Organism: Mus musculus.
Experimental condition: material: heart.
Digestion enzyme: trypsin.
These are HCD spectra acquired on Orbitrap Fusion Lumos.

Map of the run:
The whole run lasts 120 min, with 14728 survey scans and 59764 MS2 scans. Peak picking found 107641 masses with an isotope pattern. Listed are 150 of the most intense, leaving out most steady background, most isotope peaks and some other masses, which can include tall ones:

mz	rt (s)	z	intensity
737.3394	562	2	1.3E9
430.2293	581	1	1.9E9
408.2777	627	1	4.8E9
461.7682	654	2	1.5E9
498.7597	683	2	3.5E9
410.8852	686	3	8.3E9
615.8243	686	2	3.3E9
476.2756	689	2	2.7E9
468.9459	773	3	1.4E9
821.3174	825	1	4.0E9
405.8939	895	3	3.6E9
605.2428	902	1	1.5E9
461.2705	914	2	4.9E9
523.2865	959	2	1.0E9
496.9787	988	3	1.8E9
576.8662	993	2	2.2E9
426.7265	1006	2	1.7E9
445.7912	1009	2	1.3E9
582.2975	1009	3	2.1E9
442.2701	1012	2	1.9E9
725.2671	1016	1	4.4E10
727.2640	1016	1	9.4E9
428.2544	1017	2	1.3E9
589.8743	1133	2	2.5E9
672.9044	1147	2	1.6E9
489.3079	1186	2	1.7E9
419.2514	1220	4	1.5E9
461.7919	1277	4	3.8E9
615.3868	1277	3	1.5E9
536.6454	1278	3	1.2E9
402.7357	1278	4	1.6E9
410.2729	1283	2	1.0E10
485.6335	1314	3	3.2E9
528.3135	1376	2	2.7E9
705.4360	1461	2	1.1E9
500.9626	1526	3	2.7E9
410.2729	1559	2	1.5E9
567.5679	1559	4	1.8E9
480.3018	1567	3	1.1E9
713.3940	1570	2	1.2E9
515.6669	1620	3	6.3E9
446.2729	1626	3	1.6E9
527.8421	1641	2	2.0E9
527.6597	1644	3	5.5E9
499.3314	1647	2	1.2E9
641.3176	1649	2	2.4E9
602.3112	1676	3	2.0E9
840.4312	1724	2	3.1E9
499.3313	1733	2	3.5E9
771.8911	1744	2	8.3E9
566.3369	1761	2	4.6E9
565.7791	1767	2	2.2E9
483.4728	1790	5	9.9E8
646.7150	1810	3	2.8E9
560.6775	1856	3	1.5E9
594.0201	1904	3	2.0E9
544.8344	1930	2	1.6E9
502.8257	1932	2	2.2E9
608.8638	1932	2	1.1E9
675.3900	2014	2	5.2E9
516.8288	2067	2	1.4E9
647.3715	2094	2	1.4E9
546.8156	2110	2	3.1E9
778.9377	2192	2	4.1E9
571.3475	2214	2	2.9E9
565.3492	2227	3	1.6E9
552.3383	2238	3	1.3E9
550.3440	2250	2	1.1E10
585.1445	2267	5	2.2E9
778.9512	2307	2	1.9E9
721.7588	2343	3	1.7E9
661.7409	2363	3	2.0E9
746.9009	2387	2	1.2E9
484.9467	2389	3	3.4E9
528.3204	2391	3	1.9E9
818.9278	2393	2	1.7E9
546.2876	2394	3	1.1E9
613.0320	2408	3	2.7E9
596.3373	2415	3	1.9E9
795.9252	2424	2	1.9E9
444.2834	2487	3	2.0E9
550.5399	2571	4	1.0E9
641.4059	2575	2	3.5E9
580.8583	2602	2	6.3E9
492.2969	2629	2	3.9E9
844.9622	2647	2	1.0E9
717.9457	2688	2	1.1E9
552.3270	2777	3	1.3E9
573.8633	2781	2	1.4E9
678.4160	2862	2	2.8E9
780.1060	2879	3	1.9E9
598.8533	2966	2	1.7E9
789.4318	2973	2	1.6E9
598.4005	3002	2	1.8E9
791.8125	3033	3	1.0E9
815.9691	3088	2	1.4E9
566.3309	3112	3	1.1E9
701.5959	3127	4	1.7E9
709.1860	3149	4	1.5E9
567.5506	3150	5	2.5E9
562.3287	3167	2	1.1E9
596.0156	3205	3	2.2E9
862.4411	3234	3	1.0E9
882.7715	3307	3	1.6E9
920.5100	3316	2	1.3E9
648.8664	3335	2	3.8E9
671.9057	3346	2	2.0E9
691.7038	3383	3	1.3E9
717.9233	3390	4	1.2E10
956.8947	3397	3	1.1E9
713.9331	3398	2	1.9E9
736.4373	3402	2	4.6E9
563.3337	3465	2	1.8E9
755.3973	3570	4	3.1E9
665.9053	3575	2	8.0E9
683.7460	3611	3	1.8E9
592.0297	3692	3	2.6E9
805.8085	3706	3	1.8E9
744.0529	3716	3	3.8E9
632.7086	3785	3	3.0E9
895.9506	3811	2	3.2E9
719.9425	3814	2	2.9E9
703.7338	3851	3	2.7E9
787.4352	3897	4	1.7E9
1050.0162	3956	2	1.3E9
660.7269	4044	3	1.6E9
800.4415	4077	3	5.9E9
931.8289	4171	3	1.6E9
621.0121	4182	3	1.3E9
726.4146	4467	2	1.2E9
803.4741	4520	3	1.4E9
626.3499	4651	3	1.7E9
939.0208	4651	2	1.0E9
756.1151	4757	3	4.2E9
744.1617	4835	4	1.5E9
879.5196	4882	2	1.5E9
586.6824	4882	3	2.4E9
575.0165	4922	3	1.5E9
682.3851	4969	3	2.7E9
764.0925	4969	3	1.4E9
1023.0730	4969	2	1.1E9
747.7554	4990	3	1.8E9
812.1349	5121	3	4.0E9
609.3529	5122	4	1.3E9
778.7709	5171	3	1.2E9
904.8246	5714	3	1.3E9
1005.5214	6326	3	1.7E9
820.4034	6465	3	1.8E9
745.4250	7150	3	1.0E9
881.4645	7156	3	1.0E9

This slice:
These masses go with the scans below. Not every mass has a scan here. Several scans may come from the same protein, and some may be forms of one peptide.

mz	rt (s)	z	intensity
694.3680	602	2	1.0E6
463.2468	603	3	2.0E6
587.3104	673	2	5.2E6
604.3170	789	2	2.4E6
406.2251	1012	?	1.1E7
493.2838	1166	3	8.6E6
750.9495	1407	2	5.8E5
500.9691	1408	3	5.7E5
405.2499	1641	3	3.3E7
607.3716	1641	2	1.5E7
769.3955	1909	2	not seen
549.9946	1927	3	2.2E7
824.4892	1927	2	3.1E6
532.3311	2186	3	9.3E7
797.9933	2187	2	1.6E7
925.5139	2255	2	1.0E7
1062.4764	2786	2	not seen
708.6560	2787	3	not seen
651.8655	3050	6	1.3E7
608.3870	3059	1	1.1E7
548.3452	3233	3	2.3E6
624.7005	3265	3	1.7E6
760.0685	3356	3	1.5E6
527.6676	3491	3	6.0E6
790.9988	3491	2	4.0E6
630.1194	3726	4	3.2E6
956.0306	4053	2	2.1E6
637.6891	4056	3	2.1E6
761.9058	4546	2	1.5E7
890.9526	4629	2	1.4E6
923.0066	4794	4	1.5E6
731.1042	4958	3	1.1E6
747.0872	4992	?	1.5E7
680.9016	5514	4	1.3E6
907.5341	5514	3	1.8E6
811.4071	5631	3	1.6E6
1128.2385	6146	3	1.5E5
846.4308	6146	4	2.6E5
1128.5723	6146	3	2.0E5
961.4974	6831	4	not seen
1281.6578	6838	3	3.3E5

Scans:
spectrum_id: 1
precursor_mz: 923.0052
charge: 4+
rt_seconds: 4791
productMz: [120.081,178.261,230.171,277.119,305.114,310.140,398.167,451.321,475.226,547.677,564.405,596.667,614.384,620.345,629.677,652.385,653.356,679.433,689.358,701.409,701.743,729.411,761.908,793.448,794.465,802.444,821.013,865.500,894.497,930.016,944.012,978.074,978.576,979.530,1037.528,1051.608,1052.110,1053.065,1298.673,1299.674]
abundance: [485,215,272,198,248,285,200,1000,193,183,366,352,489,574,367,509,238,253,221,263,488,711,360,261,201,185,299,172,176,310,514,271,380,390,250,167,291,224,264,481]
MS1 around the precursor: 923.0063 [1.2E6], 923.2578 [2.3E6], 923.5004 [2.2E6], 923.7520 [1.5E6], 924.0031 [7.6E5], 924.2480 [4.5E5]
Matched peaks:
120.081 immonium F
451.321 y1
547.677 b6^3
564.405 y2
652.385 b9^3
679.433 y3
701.409 b10^3
701.743 b10^3 isotope
794.465 y4
821.013 b6^2
865.500 y5
978.074 b9^2
978.576 b9^2 isotope
1051.608 b10^2
1052.110 b10^2 isotope
Leading candidate: [TMTpro]-K[TMTpro]K[TMTpro]DLQDAENFFQFQGDADDLK[TMTpro], fairly confident

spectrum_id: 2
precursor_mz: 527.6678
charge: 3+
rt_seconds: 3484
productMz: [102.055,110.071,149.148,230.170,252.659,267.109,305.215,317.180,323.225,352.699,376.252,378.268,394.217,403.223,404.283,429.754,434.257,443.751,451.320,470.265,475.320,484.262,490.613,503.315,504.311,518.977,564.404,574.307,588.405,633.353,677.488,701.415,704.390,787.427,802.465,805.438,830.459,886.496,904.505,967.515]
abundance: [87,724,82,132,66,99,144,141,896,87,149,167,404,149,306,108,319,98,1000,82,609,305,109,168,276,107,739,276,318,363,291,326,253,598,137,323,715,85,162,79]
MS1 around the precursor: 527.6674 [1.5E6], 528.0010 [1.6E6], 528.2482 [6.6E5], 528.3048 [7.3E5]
Matched peaks:
102.055 immonium E
305.215 whole tag
376.252 b1
451.320 y1
504.311 b2
564.404 y2
633.353 b3
677.488 y3
704.390 b4
787.427 b5-H2O
805.438 b5
886.496 b6-H2O
904.505 b6
Leading candidate: [TMTpro]-AQEATVLLK[TMTpro], confident

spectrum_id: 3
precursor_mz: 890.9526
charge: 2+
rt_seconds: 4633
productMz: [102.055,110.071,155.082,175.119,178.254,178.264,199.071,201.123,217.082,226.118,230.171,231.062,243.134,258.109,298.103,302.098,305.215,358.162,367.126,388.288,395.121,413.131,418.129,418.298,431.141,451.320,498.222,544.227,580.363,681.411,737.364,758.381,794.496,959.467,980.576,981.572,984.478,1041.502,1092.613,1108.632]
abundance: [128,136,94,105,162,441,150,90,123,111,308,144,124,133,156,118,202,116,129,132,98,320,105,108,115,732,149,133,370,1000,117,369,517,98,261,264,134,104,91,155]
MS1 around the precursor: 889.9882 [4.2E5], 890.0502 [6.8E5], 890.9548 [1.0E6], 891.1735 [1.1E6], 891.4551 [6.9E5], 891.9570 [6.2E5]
Matched peaks:
102.055 a1
231.062 int DD
243.134 int LE
258.109 int EQ
298.103 b3-H2O
302.098 int ADD
305.215 whole tag
358.162 int DLE
413.131 b4-H2O
431.141 b4
451.320 y1
544.227 b5
580.363 y2
681.411 y3
794.496 y4
980.576 y5
981.572 y5 isotope
1108.632 y6
Leading candidate: EADDLEQWITEK[TMTpro], confident

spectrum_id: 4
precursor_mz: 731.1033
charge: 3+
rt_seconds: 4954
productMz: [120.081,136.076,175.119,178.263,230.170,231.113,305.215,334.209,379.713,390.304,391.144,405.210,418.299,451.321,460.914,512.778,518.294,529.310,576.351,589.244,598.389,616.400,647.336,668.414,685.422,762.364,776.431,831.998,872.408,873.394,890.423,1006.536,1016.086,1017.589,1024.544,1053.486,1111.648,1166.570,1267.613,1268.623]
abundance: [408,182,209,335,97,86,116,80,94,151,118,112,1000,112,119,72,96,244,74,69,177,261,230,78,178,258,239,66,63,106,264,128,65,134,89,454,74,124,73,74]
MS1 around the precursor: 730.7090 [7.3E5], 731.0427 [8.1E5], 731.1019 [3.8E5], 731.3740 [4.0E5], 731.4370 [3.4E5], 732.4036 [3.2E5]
Matched peaks:
175.119 y1
305.215 whole tag
390.304 a1
418.299 b1
529.310 y5
576.351 b5^2
668.414 b7^2
831.998 b10^2
1111.648 y11
Leading candidate: [TMTpro]-LDK[TMTpro]DAIAVLDGIPSR, fairly confident
Likely co-fragmented peptide: [TMTpro]-IPTC[Carbamidomethyl]FTLYQDEITER/3 at m/z 730.71, with y3 405.210, y4 518.294, b3 616.400, y5 647.336, y6 762.364, b4 776.431, y7 890.423, b6 1024.544, y8 1053.486, y9 1166.570, y10 1267.613

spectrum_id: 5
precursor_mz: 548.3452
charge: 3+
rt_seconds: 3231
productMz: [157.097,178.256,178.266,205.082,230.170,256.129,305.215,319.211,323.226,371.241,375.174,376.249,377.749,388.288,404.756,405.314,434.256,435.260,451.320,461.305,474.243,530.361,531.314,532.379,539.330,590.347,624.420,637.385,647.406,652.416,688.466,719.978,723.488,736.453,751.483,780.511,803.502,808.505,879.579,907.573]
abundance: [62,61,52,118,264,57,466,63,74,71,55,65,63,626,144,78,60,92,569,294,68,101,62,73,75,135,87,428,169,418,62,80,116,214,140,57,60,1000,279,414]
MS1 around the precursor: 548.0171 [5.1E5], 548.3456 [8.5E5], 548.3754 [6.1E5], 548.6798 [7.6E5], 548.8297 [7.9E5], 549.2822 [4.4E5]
Matched peaks:
157.097 int VG
205.082 y2
305.215 whole tag
371.241 b3
376.249 b7^2
404.756 b8^2
532.379 int VK[TMTpro]
539.330 b5
624.420 a6
637.385 y3
647.406 int VK[TMTpro]D
652.416 b6
688.466 int GVVK[TMTpro]
719.978 b11^2
723.488 a7
736.453 y4
751.483 b7
780.511 a8
808.505 b8
879.579 a9
907.573 b9
Leading candidate: TLRPALVGVVK[TMTpro]DA, confident

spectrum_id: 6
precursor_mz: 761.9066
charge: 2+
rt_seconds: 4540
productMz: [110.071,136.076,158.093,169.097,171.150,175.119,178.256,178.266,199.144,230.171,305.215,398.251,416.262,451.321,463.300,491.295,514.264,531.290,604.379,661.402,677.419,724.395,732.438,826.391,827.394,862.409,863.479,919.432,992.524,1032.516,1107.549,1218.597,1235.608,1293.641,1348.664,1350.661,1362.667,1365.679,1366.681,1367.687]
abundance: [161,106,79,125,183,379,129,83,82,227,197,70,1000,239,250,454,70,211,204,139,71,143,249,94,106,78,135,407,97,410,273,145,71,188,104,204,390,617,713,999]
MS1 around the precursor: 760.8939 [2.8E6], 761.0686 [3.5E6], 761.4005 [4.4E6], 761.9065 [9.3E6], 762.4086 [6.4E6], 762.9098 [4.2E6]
Matched peaks:
158.093 y1-NH3
175.119 y1
305.215 whole tag
398.251 y3-H2O
416.262 y3
463.300 a1
491.295 b1
514.264 y4-NH3
531.290 y4
604.379 b2
661.402 b3
732.438 b4
862.409 y7
863.479 b5
919.432 y8
992.524 b6
1032.516 y9
1107.549 b7
1235.608 b8
Leading candidate: [TMTpro]-WIGAMEDQLR, confident

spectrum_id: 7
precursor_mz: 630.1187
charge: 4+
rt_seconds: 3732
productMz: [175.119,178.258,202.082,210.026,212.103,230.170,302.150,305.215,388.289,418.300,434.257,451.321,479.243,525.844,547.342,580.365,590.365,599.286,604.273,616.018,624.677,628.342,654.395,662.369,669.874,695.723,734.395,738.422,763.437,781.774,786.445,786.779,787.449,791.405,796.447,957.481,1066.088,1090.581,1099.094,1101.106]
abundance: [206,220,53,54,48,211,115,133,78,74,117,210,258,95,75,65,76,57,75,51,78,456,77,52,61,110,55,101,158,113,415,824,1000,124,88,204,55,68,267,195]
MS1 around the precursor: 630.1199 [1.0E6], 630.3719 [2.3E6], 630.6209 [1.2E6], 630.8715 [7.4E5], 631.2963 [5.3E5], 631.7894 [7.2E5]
Matched peaks:
305.215 whole tag
451.321 y1
525.844 b4^2
580.365 y2
590.365 b5^2
654.395 b6^2
669.874 y8^2
734.395 y9^2
Leading candidate: [TMTpro]-AK[TMTpro]LEEQLRETMEK[TMTpro], fairly confident

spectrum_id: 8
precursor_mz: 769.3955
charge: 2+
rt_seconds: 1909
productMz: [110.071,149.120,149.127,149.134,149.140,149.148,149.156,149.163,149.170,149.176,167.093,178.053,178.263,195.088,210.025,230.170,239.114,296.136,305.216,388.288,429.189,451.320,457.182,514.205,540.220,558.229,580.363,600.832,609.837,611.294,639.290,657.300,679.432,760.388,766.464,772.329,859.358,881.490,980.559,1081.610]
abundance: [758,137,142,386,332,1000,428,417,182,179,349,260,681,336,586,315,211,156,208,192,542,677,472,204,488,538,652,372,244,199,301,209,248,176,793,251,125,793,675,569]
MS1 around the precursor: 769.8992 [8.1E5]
Matched peaks:
110.071 immonium H
167.093 int GH-CO
195.088 int GH
239.114 int HT
296.136 int GHT
305.216 whole tag
429.189 a4
451.320 y1
457.182 b4
540.220 b5-H2O
558.229 b5
580.363 y2
600.832 y8-H2O^2
609.837 y8^2
639.290 b6-H2O
657.300 b6
679.432 y3
760.388 p-H2O^2
766.464 y4
772.329 b7
859.358 b8
881.490 y5
980.559 y6
1081.610 y7
Leading candidate: DFGHTVDSVEK[TMTpro], confident

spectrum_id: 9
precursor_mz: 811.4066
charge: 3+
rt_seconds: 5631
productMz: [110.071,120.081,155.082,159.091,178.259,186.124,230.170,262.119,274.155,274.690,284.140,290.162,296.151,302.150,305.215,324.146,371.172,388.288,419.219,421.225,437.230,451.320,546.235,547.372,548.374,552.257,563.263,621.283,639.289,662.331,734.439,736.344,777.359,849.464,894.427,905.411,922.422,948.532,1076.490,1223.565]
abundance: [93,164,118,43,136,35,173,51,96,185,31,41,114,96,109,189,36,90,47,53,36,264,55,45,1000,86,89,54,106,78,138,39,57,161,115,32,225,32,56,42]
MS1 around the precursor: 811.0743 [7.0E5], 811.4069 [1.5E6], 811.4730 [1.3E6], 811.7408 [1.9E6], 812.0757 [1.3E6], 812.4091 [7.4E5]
Matched peaks:
110.071 immonium H
120.081 immonium F
155.082 int PG
159.091 immonium W
262.119 int FN
274.690 y2^2
284.140 int PW
296.151 a2
302.150 int PGF
305.215 whole tag
324.146 b2
371.172 int SPW
419.219 b3-H2O
437.230 b3
451.320 y1
548.374 y2
552.257 b4
563.263 int PGFFN
621.283 b5-H2O
639.289 b5
662.331 int PGFFNV
734.439 y4
736.344 b6
849.464 y5
894.427 a7
922.422 b7
948.532 y6
1076.490 b9
1223.565 b10
Leading candidate: HWLDSPWPGFFNVDGEPK[TMTpro], confident

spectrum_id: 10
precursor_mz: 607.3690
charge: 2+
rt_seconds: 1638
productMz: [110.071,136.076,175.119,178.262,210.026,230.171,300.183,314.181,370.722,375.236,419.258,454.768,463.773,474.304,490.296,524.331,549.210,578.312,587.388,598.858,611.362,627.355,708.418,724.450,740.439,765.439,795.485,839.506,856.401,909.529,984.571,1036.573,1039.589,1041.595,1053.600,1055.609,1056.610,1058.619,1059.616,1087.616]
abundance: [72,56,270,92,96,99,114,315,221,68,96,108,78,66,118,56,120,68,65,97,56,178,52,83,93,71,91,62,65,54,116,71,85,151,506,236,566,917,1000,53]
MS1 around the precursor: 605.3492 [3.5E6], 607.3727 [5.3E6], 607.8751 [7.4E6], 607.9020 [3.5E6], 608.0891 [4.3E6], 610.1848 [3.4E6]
Matched peaks:
110.071 immonium H
175.119 y1
370.722 b4^2
375.236 y3
419.258 b1
454.768 b6-H2O^2
463.773 b6^2
474.304 y4
490.296 b2
587.388 y5
598.858 p-NH3^2
627.355 b3
724.450 y6
740.439 b4
795.485 y7
839.506 b5
Leading candidate: [TMTpro]-NAHLVSLR, confident

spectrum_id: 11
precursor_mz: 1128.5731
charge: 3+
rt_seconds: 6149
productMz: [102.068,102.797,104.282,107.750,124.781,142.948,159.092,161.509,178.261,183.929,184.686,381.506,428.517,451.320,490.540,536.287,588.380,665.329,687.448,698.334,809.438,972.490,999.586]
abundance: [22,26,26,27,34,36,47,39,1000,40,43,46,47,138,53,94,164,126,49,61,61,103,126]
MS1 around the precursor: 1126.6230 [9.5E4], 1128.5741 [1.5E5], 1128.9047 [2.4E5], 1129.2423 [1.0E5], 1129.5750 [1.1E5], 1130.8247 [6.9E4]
Matched peaks:
159.092 immonium W
451.320 y1
588.380 y2
687.448 y3
809.438 b6
972.490 b7
999.586 y6
Leading candidate: [TMTpro]-SGVSSSYVEEMYFAWLENPQSVHK[TMTpro] with an M+1 precursor, fairly confident

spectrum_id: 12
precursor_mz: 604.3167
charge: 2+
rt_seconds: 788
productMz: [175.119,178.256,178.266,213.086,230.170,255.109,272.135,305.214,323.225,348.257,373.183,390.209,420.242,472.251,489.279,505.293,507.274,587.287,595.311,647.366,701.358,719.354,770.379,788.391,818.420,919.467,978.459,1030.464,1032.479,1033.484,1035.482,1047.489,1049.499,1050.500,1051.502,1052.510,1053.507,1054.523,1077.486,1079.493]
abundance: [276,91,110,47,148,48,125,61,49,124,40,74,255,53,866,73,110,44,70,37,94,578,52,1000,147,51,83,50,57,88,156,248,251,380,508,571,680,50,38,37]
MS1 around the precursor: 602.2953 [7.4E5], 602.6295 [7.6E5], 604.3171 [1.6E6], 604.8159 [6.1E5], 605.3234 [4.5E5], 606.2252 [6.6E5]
Matched peaks:
175.119 y1
213.086 int PD
272.135 y2-NH3
305.214 whole tag
373.183 y3-NH3
390.209 y3
420.242 b1
472.251 y4-NH3
489.279 y4
507.274 b2
595.311 p-H2O^2
701.358 y6
719.354 b4
770.379 y7-H2O
788.391 y7
818.420 b5
919.467 b6
Leading candidate: [TMTpro]-DSPDVTNR, confident

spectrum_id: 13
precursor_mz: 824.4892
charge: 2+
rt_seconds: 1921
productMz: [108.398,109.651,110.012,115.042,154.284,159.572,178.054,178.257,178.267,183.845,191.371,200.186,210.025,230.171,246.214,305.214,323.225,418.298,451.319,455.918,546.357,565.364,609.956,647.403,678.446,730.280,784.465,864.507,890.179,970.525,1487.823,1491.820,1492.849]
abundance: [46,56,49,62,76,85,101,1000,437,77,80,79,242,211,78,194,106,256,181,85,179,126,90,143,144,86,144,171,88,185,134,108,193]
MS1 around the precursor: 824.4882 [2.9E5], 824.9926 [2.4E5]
Matched peaks:
305.214 whole tag
418.298 b1
451.319 y1
546.357 b2
565.364 y2
647.403 b3
678.446 y3
784.465 b4
864.507 y5
970.525 b6
Leading candidate: [TMTpro]-LQTHADLNK[TMTpro], confident

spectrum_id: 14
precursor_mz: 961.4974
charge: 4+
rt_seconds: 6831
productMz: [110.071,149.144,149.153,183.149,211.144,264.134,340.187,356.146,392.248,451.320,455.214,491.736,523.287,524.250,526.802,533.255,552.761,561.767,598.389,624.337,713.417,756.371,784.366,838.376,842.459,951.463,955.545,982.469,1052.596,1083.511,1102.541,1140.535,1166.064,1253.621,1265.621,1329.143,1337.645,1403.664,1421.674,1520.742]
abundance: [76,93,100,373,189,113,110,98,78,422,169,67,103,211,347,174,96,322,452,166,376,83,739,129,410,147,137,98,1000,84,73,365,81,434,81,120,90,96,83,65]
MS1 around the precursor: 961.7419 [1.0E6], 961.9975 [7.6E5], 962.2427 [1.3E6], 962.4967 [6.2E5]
Matched peaks:
110.071 immonium H
183.149 int IP-CO
211.144 int IP
340.187 int IPE
356.146 int PEE
392.248 b1
451.320 y1
455.214 int PLED
523.287 b2
526.802 y6^2
598.389 y2
624.337 b3
713.417 y3
756.371 a4
784.366 b4
842.459 y4
955.545 y5
982.469 b6
1052.596 y6
1083.511 b7
1102.541 b17^2
1140.535 b8
1253.621 b9
1337.645 b23-H2O^2
Leading candidate: [TMTpro]-SMTC[Carbamidomethyl]PTTGIPEEMLTHIGSVASSVPLEDFK[TMTpro], confident

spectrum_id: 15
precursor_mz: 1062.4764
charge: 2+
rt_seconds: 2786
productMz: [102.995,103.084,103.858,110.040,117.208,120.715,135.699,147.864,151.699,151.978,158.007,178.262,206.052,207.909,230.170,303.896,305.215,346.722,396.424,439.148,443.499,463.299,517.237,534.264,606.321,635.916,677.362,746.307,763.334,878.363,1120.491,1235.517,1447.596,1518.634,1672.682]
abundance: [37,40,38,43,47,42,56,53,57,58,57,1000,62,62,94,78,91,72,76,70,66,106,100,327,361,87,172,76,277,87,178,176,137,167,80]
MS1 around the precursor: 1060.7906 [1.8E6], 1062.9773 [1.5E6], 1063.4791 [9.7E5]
Matched peaks:
305.215 whole tag
463.299 a1
517.237 y5-NH3
534.264 y5
606.321 b2
677.362 b3
746.307 y7-NH3
763.334 y7
878.363 y8
1120.491 y10
1235.517 y11
1447.596 y13
1518.634 y14
Leading candidate: [TMTpro]-WDAPDDELDNDNSSAR, fairly confident

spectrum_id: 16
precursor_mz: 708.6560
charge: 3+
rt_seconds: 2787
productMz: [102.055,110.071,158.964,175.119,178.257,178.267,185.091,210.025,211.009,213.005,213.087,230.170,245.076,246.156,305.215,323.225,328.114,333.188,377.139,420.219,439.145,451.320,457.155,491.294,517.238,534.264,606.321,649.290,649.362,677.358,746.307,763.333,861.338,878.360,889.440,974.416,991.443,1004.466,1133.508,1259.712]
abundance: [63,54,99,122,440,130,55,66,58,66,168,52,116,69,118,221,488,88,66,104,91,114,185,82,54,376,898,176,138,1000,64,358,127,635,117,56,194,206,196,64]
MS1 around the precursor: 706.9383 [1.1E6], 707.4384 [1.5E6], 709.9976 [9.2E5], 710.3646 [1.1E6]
The same neutral mass as scan 15, at another charge and at about the same time. The peaks in common include scan 15's b2, b3, y5, y7 and y8.
Matched peaks:
102.055 immonium E
175.119 y1
185.091 int PD-CO
213.087 int PD
245.076 int DE
246.156 y2
305.215 whole tag
328.114 int PDD
333.188 y3
420.219 y4
457.155 int PDDE
491.294 b1
517.238 y5-NH3
534.264 y5
606.321 b2
649.290 y6
649.362 a3
677.358 b3
746.307 y7-NH3
763.333 y7
861.338 y8-NH3
878.360 y8
889.440 b5
974.416 y9-NH3
991.443 y9
1004.466 b6
1133.508 b7
Leading candidate: [TMTpro]-WDAPDDELDNDNSSAR, confident

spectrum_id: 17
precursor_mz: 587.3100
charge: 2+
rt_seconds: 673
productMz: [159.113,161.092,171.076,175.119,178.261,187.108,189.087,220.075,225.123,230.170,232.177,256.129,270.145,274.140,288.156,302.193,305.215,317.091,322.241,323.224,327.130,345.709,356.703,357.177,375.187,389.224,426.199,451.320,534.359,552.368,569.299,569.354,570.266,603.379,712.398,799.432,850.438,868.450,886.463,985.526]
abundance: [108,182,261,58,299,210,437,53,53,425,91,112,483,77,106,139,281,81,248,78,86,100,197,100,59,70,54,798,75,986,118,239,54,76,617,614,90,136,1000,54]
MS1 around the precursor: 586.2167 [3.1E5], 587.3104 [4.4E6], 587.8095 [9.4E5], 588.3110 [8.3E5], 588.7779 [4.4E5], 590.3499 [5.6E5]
Matched peaks:
159.113 int SV-CO
161.092 a2
171.076 b2-H2O
187.108 int SV
189.087 b2
256.129 int SVS-H2O
270.145 b3-H2O
274.140 int SVS
288.156 b3
305.215 whole tag
357.177 b4-H2O
375.187 b4
451.320 y1
534.359 y2-H2O
552.368 y2
712.398 y3
799.432 y4
868.450 y5-H2O
886.463 y5
985.526 y6
Leading candidate: TSVSSC[Carbamidomethyl]TK[TMTpro], confident

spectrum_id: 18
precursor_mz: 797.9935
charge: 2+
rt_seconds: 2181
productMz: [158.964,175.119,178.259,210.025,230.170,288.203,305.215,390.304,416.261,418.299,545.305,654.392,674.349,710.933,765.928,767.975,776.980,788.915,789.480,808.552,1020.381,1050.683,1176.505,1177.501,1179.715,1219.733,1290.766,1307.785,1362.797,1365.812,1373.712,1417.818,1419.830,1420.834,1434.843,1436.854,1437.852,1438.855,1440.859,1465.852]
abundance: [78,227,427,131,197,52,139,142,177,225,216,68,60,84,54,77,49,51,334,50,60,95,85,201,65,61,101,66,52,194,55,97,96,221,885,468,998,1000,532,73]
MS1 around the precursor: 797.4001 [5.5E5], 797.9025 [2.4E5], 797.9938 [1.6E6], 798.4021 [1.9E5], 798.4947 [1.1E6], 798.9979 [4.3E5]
Matched peaks:
175.119 y1
288.203 y2
305.215 whole tag
416.261 y3
545.305 y4
654.392 b6^2
674.349 y5
710.933 b7^2
789.480 p-NH3^2
808.552 b2
1050.683 b4
1179.715 b5
1219.733 y7
1290.766 b6-NH3
1307.785 b6
Leading candidate: [TMTpro]-AK[TMTpro]LEEQLR, fairly confident

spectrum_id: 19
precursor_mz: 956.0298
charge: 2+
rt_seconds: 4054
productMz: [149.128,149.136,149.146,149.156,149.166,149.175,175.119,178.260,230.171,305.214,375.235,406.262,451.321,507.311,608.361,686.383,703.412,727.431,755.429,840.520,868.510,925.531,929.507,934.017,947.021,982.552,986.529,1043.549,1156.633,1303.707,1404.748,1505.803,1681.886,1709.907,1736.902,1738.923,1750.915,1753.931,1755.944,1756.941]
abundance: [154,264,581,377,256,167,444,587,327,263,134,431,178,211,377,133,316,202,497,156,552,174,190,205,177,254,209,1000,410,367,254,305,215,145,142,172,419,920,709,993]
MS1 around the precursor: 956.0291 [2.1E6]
Matched peaks:
175.119 y1
305.214 whole tag
375.235 y3
406.262 b1
507.311 b2
608.361 b3
686.383 y6-NH3
703.412 y6
727.431 a4
755.429 b4
840.520 a5
868.510 b5
925.531 b6
929.507 y8
947.021 p-H2O^2
982.552 b7
986.529 y9
1043.549 y10
1156.633 y11
1303.707 y12
1404.748 y13
1505.803 y14
Leading candidate: [TMTpro]-TTTFIGGPENTLSLR, confident

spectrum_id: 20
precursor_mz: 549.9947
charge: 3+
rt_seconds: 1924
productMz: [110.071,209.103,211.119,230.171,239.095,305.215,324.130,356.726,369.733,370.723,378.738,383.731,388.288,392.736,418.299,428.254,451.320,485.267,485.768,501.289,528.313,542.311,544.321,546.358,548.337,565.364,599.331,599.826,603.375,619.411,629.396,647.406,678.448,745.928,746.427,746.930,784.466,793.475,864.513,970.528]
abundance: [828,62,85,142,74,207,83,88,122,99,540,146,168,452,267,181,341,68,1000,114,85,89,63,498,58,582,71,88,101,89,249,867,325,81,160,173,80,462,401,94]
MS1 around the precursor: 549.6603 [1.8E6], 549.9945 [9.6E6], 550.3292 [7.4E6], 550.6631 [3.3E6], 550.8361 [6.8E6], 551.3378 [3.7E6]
Same neutral mass as scan 13, at another charge and at about the same time. The peaks in common include that scan's b2, b3, b4, b6, y1, y2, y3 and y5.
Matched peaks:
110.071 immonium H
209.103 int HA
305.215 whole tag
324.130 int HAD
383.731 b4-H2O^2
392.736 b4^2
418.299 b1
428.254 b5^2
451.320 y1
485.768 b6^2
501.289 y6^2
542.311 b7^2
544.321 p-NH3^3
546.358 b2
548.337 y2-NH3
565.364 y2
599.331 b8^2
619.411 a3
629.396 b3-H2O
647.406 b3
678.448 y3
784.466 b4
793.475 y4
864.513 y5
970.528 b6
Leading candidate: [TMTpro]-LQTHADLNK[TMTpro], confident

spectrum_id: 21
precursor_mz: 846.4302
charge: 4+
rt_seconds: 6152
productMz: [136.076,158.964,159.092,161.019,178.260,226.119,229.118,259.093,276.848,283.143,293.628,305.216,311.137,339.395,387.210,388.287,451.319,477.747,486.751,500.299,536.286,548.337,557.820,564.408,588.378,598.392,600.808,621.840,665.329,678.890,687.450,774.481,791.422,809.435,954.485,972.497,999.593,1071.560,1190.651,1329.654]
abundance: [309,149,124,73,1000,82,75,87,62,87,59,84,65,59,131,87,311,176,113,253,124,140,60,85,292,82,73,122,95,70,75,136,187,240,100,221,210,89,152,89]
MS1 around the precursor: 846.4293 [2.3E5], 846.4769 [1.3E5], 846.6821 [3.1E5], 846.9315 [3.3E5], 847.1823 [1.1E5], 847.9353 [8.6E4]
Matched peaks:
136.076 immonium Y
159.092 immonium W
226.119 int PQ
229.118 int VE
259.093 int EE
283.143 int YF-CO
305.216 whole tag
311.137 int YF
451.319 y1
500.299 y6^2
548.337 b3
588.378 y2
621.840 y8^2
687.450 y3
774.481 y4
791.422 b6-H2O
809.435 b6
954.485 b7-H2O
972.497 b7
999.593 y6
1071.560 b8
1329.654 b10
Leading candidate: [TMTpro]-SGVSSSYVEEMYFAWLENPQSVHK[TMTpro], fairly confident

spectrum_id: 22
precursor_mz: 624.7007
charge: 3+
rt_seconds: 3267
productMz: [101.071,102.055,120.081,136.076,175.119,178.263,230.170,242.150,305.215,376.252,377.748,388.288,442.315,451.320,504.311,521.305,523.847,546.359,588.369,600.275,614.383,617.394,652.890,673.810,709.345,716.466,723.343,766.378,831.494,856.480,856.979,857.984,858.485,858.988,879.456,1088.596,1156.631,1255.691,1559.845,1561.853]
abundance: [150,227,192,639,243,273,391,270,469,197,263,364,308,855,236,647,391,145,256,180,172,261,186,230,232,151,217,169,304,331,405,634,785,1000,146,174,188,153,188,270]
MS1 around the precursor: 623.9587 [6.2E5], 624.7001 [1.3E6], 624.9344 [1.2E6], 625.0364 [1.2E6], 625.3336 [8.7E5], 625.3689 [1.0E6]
Matched peaks:
101.071 immonium Q
120.081 immonium F
175.119 y1
305.215 whole tag
376.252 b1
377.748 y3^2
504.311 b2
521.305 y6^2
617.394 b3
716.466 b4
831.494 b5
1156.631 y7
1255.691 y8
Leading candidate: [TMTpro]-AQLVDTADK[TMTpro]FR, confident

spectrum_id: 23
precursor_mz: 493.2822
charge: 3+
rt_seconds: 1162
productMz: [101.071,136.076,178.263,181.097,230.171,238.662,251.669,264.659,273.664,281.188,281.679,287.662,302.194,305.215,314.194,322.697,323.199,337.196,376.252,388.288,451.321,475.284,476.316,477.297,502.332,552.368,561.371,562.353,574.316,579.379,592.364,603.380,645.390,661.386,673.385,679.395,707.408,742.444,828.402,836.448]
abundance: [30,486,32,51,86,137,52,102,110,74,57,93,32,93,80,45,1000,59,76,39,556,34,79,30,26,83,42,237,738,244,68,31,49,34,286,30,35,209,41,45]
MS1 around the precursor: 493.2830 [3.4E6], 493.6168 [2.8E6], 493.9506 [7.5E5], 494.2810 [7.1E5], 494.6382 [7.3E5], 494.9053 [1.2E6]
Compared with scan 17, this peptide measures about 304.22 Da heavier. Recurring here: scan 17's y1 and y2. Shifted by that mass: that scan's b3 to 592.364, b4 to 679.395.
Matched peaks:
305.215 whole tag
451.321 y1
475.284 b2-H2O
552.368 y2
592.364 b3
661.386 b4-H2O
679.395 b4
Leading candidate: [TMTpro]-TSVSSC[Carbamidomethyl]TK[TMTpro], fairly confident

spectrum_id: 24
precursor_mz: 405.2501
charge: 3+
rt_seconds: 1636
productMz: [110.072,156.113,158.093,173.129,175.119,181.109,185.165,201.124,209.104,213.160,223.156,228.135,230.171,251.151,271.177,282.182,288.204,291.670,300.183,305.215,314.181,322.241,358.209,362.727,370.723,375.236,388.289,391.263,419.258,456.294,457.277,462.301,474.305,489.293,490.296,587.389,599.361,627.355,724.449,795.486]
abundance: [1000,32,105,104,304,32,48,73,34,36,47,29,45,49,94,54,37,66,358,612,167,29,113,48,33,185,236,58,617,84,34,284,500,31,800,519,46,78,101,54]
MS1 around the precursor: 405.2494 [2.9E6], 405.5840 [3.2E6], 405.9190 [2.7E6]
Same neutral mass as scan 10, at another charge and at about the same time. Recurring here: that scan's b3, b4^2, y1, y3, y4, y5, y6 and y7.
Matched peaks:
110.072 immonium H
158.093 y1-NH3
173.129 int SL-CO
175.119 y1
181.109 int AH-CO
185.165 int LV-CO
201.124 int SL
209.104 int AH
213.160 int LV
223.156 int HL-CO
251.151 int HL
271.177 y2-NH3
288.204 y2
305.215 whole tag
314.181 b3^2
358.209 y3-NH3
362.727 y6^2
370.723 b4^2
375.236 y3
391.263 a1
419.258 b1
456.294 y4-H2O
457.277 y4-NH3
462.301 a2
474.305 y4
490.296 b2
587.389 y5
599.361 a3
627.355 b3
724.449 y6
795.486 y7
Leading candidate: [TMTpro]-NAHLVSLR, confident

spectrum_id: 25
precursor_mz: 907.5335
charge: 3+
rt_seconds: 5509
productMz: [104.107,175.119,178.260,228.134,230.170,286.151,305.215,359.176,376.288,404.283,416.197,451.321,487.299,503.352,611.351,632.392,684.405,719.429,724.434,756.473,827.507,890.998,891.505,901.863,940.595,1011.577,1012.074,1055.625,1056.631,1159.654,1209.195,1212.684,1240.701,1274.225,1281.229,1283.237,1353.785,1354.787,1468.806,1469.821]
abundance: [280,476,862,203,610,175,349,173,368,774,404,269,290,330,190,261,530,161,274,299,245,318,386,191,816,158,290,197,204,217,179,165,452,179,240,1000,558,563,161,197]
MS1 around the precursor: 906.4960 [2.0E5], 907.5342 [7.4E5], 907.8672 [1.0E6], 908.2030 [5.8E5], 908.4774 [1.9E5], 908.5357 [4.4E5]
Matched peaks:
175.119 y1
228.134 int AGV
286.151 y2-NH3
305.215 whole tag
376.288 a1
404.283 b1
487.299 y4
503.352 b2
632.392 b3
684.405 b7^2
719.429 b4
756.473 y7
827.507 y8
890.998 b11^2
891.505 b11^2 isotope
901.863 p-NH3^3
940.595 y9
1011.577 b14^2
1012.074 b14^2 isotope
1055.625 y10
1056.631 y10 isotope
1240.701 y12
1353.785 y13
1354.787 y13 isotope
1468.806 y14
1469.821 y14 isotope
Leading candidate: [TMTpro]-VVESTK[TMTpro]DLGQDLAGVIAIQR, confident

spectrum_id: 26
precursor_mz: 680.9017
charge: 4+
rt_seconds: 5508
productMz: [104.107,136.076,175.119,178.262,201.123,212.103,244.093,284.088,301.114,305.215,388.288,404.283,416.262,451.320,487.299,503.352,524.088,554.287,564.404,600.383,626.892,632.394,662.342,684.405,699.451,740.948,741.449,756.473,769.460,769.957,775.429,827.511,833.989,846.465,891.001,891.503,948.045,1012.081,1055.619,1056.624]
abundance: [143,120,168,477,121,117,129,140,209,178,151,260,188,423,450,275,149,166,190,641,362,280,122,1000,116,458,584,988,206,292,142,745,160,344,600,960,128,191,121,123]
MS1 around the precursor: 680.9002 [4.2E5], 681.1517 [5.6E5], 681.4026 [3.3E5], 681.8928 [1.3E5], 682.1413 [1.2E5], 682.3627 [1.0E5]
The same neutral mass as scan 25, in a different charge state and at about the same time. Recurring here: that scan's b3, b7^2, b11^2, y1, y4, y7, y8 and y10.
Matched peaks:
175.119 y1
244.093 int QD
301.114 int GQD
305.215 whole tag
404.283 b1
416.262 y3
487.299 y4
503.352 b2
600.383 y5
626.892 b6^2
632.394 b3
684.405 b7^2
699.451 y6
740.948 b8^2
741.449 b8^2 isotope
756.473 y7
769.460 b9^2
769.957 b9^2 isotope
827.511 y8
891.001 b11^2
891.503 b11^2 isotope
1055.619 y10
1056.624 y10 isotope
Leading candidate: [TMTpro]-VVESTK[TMTpro]DLGQDLAGVIAIQR, confident

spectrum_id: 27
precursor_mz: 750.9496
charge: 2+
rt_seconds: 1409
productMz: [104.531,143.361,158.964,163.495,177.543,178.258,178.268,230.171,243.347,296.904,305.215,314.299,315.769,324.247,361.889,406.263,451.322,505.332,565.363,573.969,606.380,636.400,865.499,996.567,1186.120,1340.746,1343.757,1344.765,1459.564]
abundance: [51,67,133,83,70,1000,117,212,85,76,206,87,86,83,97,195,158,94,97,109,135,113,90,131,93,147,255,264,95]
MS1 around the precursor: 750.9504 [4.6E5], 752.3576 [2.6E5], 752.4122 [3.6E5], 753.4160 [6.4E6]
Matched peaks:
305.215 whole tag
406.263 b1
451.322 y1
505.332 b2
565.363 y2
606.380 b3
636.400 y3
865.499 b6
996.567 y7
Leading candidate: [TMTpro]-TVTSATANK[TMTpro], confident

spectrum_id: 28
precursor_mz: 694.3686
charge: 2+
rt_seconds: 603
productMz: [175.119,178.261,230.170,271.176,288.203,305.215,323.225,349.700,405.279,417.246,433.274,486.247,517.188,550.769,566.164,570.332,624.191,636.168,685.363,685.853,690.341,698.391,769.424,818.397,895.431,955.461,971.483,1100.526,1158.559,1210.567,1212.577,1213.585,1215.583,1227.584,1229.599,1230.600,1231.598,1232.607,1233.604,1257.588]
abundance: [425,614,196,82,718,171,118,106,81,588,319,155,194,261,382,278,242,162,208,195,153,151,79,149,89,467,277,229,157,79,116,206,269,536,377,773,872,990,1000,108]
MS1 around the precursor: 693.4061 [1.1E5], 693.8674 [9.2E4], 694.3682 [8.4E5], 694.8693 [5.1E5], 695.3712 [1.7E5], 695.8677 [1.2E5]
Matched peaks:
175.119 y1
271.176 y2-NH3
288.203 y2
305.215 whole tag
405.279 a1
417.246 y3
433.274 b1
486.247 b6^2
550.769 b7^2
570.332 b2
685.363 p-H2O^2
685.853 p-NH3^2
690.341 y6
698.391 b3
769.424 b4
818.397 y7
955.461 y8
971.483 b6
1100.526 b7
Leading candidate: [TMTpro]-QHQASDEIR, confident

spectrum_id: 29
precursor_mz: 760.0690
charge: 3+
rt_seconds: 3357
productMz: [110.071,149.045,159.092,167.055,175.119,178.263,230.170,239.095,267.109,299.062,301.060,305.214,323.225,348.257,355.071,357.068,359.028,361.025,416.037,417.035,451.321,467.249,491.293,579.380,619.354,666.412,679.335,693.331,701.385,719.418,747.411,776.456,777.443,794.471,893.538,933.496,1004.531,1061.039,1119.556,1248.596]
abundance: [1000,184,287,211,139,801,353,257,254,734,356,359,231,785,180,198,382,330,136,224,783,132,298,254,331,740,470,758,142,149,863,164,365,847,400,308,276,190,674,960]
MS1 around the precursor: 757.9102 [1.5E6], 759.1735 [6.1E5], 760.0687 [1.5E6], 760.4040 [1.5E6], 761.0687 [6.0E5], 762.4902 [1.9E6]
Matched peaks:
110.071 immonium H
159.092 immonium W
267.109 int EH
305.214 whole tag
451.321 y1
491.293 b1
579.380 y2
619.354 b2
666.412 y3
693.331 b8^2
719.418 a3
747.411 b3
776.456 y4-H2O
777.443 y4-NH3
794.471 y4
893.538 y5
933.496 b4
1004.531 b5
1119.556 b6
1248.596 b7
Leading candidate: [TMTpro]-WQQWADEHVQSQK[TMTpro], confident

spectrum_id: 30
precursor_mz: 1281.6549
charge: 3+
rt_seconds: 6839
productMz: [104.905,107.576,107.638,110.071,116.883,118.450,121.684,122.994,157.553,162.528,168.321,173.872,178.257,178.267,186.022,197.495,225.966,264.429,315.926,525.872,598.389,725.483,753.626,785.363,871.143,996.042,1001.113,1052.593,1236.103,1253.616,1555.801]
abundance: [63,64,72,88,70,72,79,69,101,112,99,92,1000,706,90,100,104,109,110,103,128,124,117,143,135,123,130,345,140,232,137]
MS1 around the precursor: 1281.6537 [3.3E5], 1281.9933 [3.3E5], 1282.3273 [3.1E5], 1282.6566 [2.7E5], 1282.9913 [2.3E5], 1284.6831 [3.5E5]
The same neutral mass as scan 14, in a different charge state and at about the same time. Shared peaks include that scan's b9, y2 and y6.
Matched peaks:
110.071 immonium H
598.389 y2
996.042 y16^2
1052.593 y6
1253.616 b9
Leading candidate: [TMTpro]-SMTC[Carbamidomethyl]PTTGIPEEMLTHIGSVASSVPLEDFK[TMTpro], tentative

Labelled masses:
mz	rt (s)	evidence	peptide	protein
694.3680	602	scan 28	[TMTpro]-QHQASDEIR	Sptb
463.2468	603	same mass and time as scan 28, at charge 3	[TMTpro]-QHQASDEIR	Sptb
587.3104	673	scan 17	TSVSSC[Carbamidomethyl]TK[TMTpro]	Ogdhl
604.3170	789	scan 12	[TMTpro]-DSPDVTNR	Sptb
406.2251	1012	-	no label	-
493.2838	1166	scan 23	[TMTpro]-TSVSSC[Carbamidomethyl]TK[TMTpro]	Ogdhl
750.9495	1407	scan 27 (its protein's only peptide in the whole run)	[TMTpro]-TVTSATANK[TMTpro]	Selenop (rests on one peptide)
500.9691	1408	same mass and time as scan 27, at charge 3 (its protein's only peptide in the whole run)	[TMTpro]-TVTSATANK[TMTpro]	Selenop (rests on one peptide)
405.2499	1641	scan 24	[TMTpro]-NAHLVSLR	Ogdhl
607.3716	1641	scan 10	[TMTpro]-NAHLVSLR	Ogdhl
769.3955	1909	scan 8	DFGHTVDSVEK[TMTpro]	Sptb
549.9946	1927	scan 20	[TMTpro]-LQTHADLNK[TMTpro]	Sptb
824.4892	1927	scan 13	[TMTpro]-LQTHADLNK[TMTpro]	Sptb
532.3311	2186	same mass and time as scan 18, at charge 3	[TMTpro]-AK[TMTpro]LEEQLR	Grpel1
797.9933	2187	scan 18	[TMTpro]-AK[TMTpro]LEEQLR	Grpel1
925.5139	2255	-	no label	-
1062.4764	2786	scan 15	[TMTpro]-WDAPDDELDNDNSSAR	Sptb
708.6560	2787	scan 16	[TMTpro]-WDAPDDELDNDNSSAR	Sptb
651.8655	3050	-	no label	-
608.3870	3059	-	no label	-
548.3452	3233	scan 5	TLRPALVGVVK[TMTpro]DA	Grpel1
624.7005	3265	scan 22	[TMTpro]-AQLVDTADK[TMTpro]FR	Sptb
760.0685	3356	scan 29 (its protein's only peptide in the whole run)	[TMTpro]-WQQWADEHVQSQK[TMTpro]	Abra (rests on one peptide)
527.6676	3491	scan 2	[TMTpro]-AQEATVLLK[TMTpro]	Sptb
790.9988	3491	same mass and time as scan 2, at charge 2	[TMTpro]-AQEATVLLK[TMTpro]	Sptb
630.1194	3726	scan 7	[TMTpro]-AK[TMTpro]LEEQLRETMEK[TMTpro]	Grpel1
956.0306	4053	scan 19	[TMTpro]-TTTFIGGPENTLSLR	Ogdhl
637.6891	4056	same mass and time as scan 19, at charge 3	[TMTpro]-TTTFIGGPENTLSLR	Ogdhl
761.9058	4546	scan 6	[TMTpro]-WIGAMEDQLR	Sptb
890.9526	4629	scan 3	EADDLEQWITEK[TMTpro]	Sptb
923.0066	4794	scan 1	[TMTpro]-K[TMTpro]K[TMTpro]DLQDAENFFQFQGDADDLK[TMTpro]	Sptb
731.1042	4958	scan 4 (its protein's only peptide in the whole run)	[TMTpro]-LDK[TMTpro]DAIAVLDGIPSR	Anapc7 (rests on one peptide)
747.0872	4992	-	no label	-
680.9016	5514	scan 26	[TMTpro]-VVESTK[TMTpro]DLGQDLAGVIAIQR	Sptb
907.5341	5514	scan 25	[TMTpro]-VVESTK[TMTpro]DLGQDLAGVIAIQR	Sptb
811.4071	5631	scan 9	HWLDSPWPGFFNVDGEPK[TMTpro]	Ogdhl
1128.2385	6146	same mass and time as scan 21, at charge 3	[TMTpro]-SGVSSSYVEEMYFAWLENPQSVHK[TMTpro]	Ogdhl
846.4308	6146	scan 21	[TMTpro]-SGVSSSYVEEMYFAWLENPQSVHK[TMTpro]	Ogdhl
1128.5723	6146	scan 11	[TMTpro]-SGVSSSYVEEMYFAWLENPQSVHK[TMTpro] with an M+1 precursor	Ogdhl
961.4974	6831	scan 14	[TMTpro]-SMTC[Carbamidomethyl]PTTGIPEEMLTHIGSVASSVPLEDFK[TMTpro]	Ogdhl
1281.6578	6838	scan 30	[TMTpro]-SMTC[Carbamidomethyl]PTTGIPEEMLTHIGSVASSVPLEDFK[TMTpro] (uncertain)	Ogdhl, if the peptide is right

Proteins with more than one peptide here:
- Scans 1, 2, 3, 6, 8, 12, 13, 15, 16, 20, 22, 25, 26 and 28: 11 peptides of Spectrin beta chain, erythrocytic (Sptb, P15508). These scans cover residues 23-38, 728-748, 807-814, 968-987, 1255-1263, 1377-1395, 1690-1701, 1888-1898, 1964-1972 and 2027-2037 of its 2128 residues.
- Scans 5, 7 and 18: 3 peptides of GrpE protein homolog 1, mitochondrial (Grpel1, Q99LP6). These scans cover residues 65-77 and 205-217 of its 217 residues.
- Scans 9, 10, 11, 14, 17, 19, 21, 23 and 24: 6 peptides of 2-oxoglutarate dehydrogenase-like, mitochondrial (Ogdhl, E9Q7L0). These scans cover residues 45-68, 99-106, 196-210, 589-636 and 1005-1012 of its 1029 residues. Scan 30 may belong here too.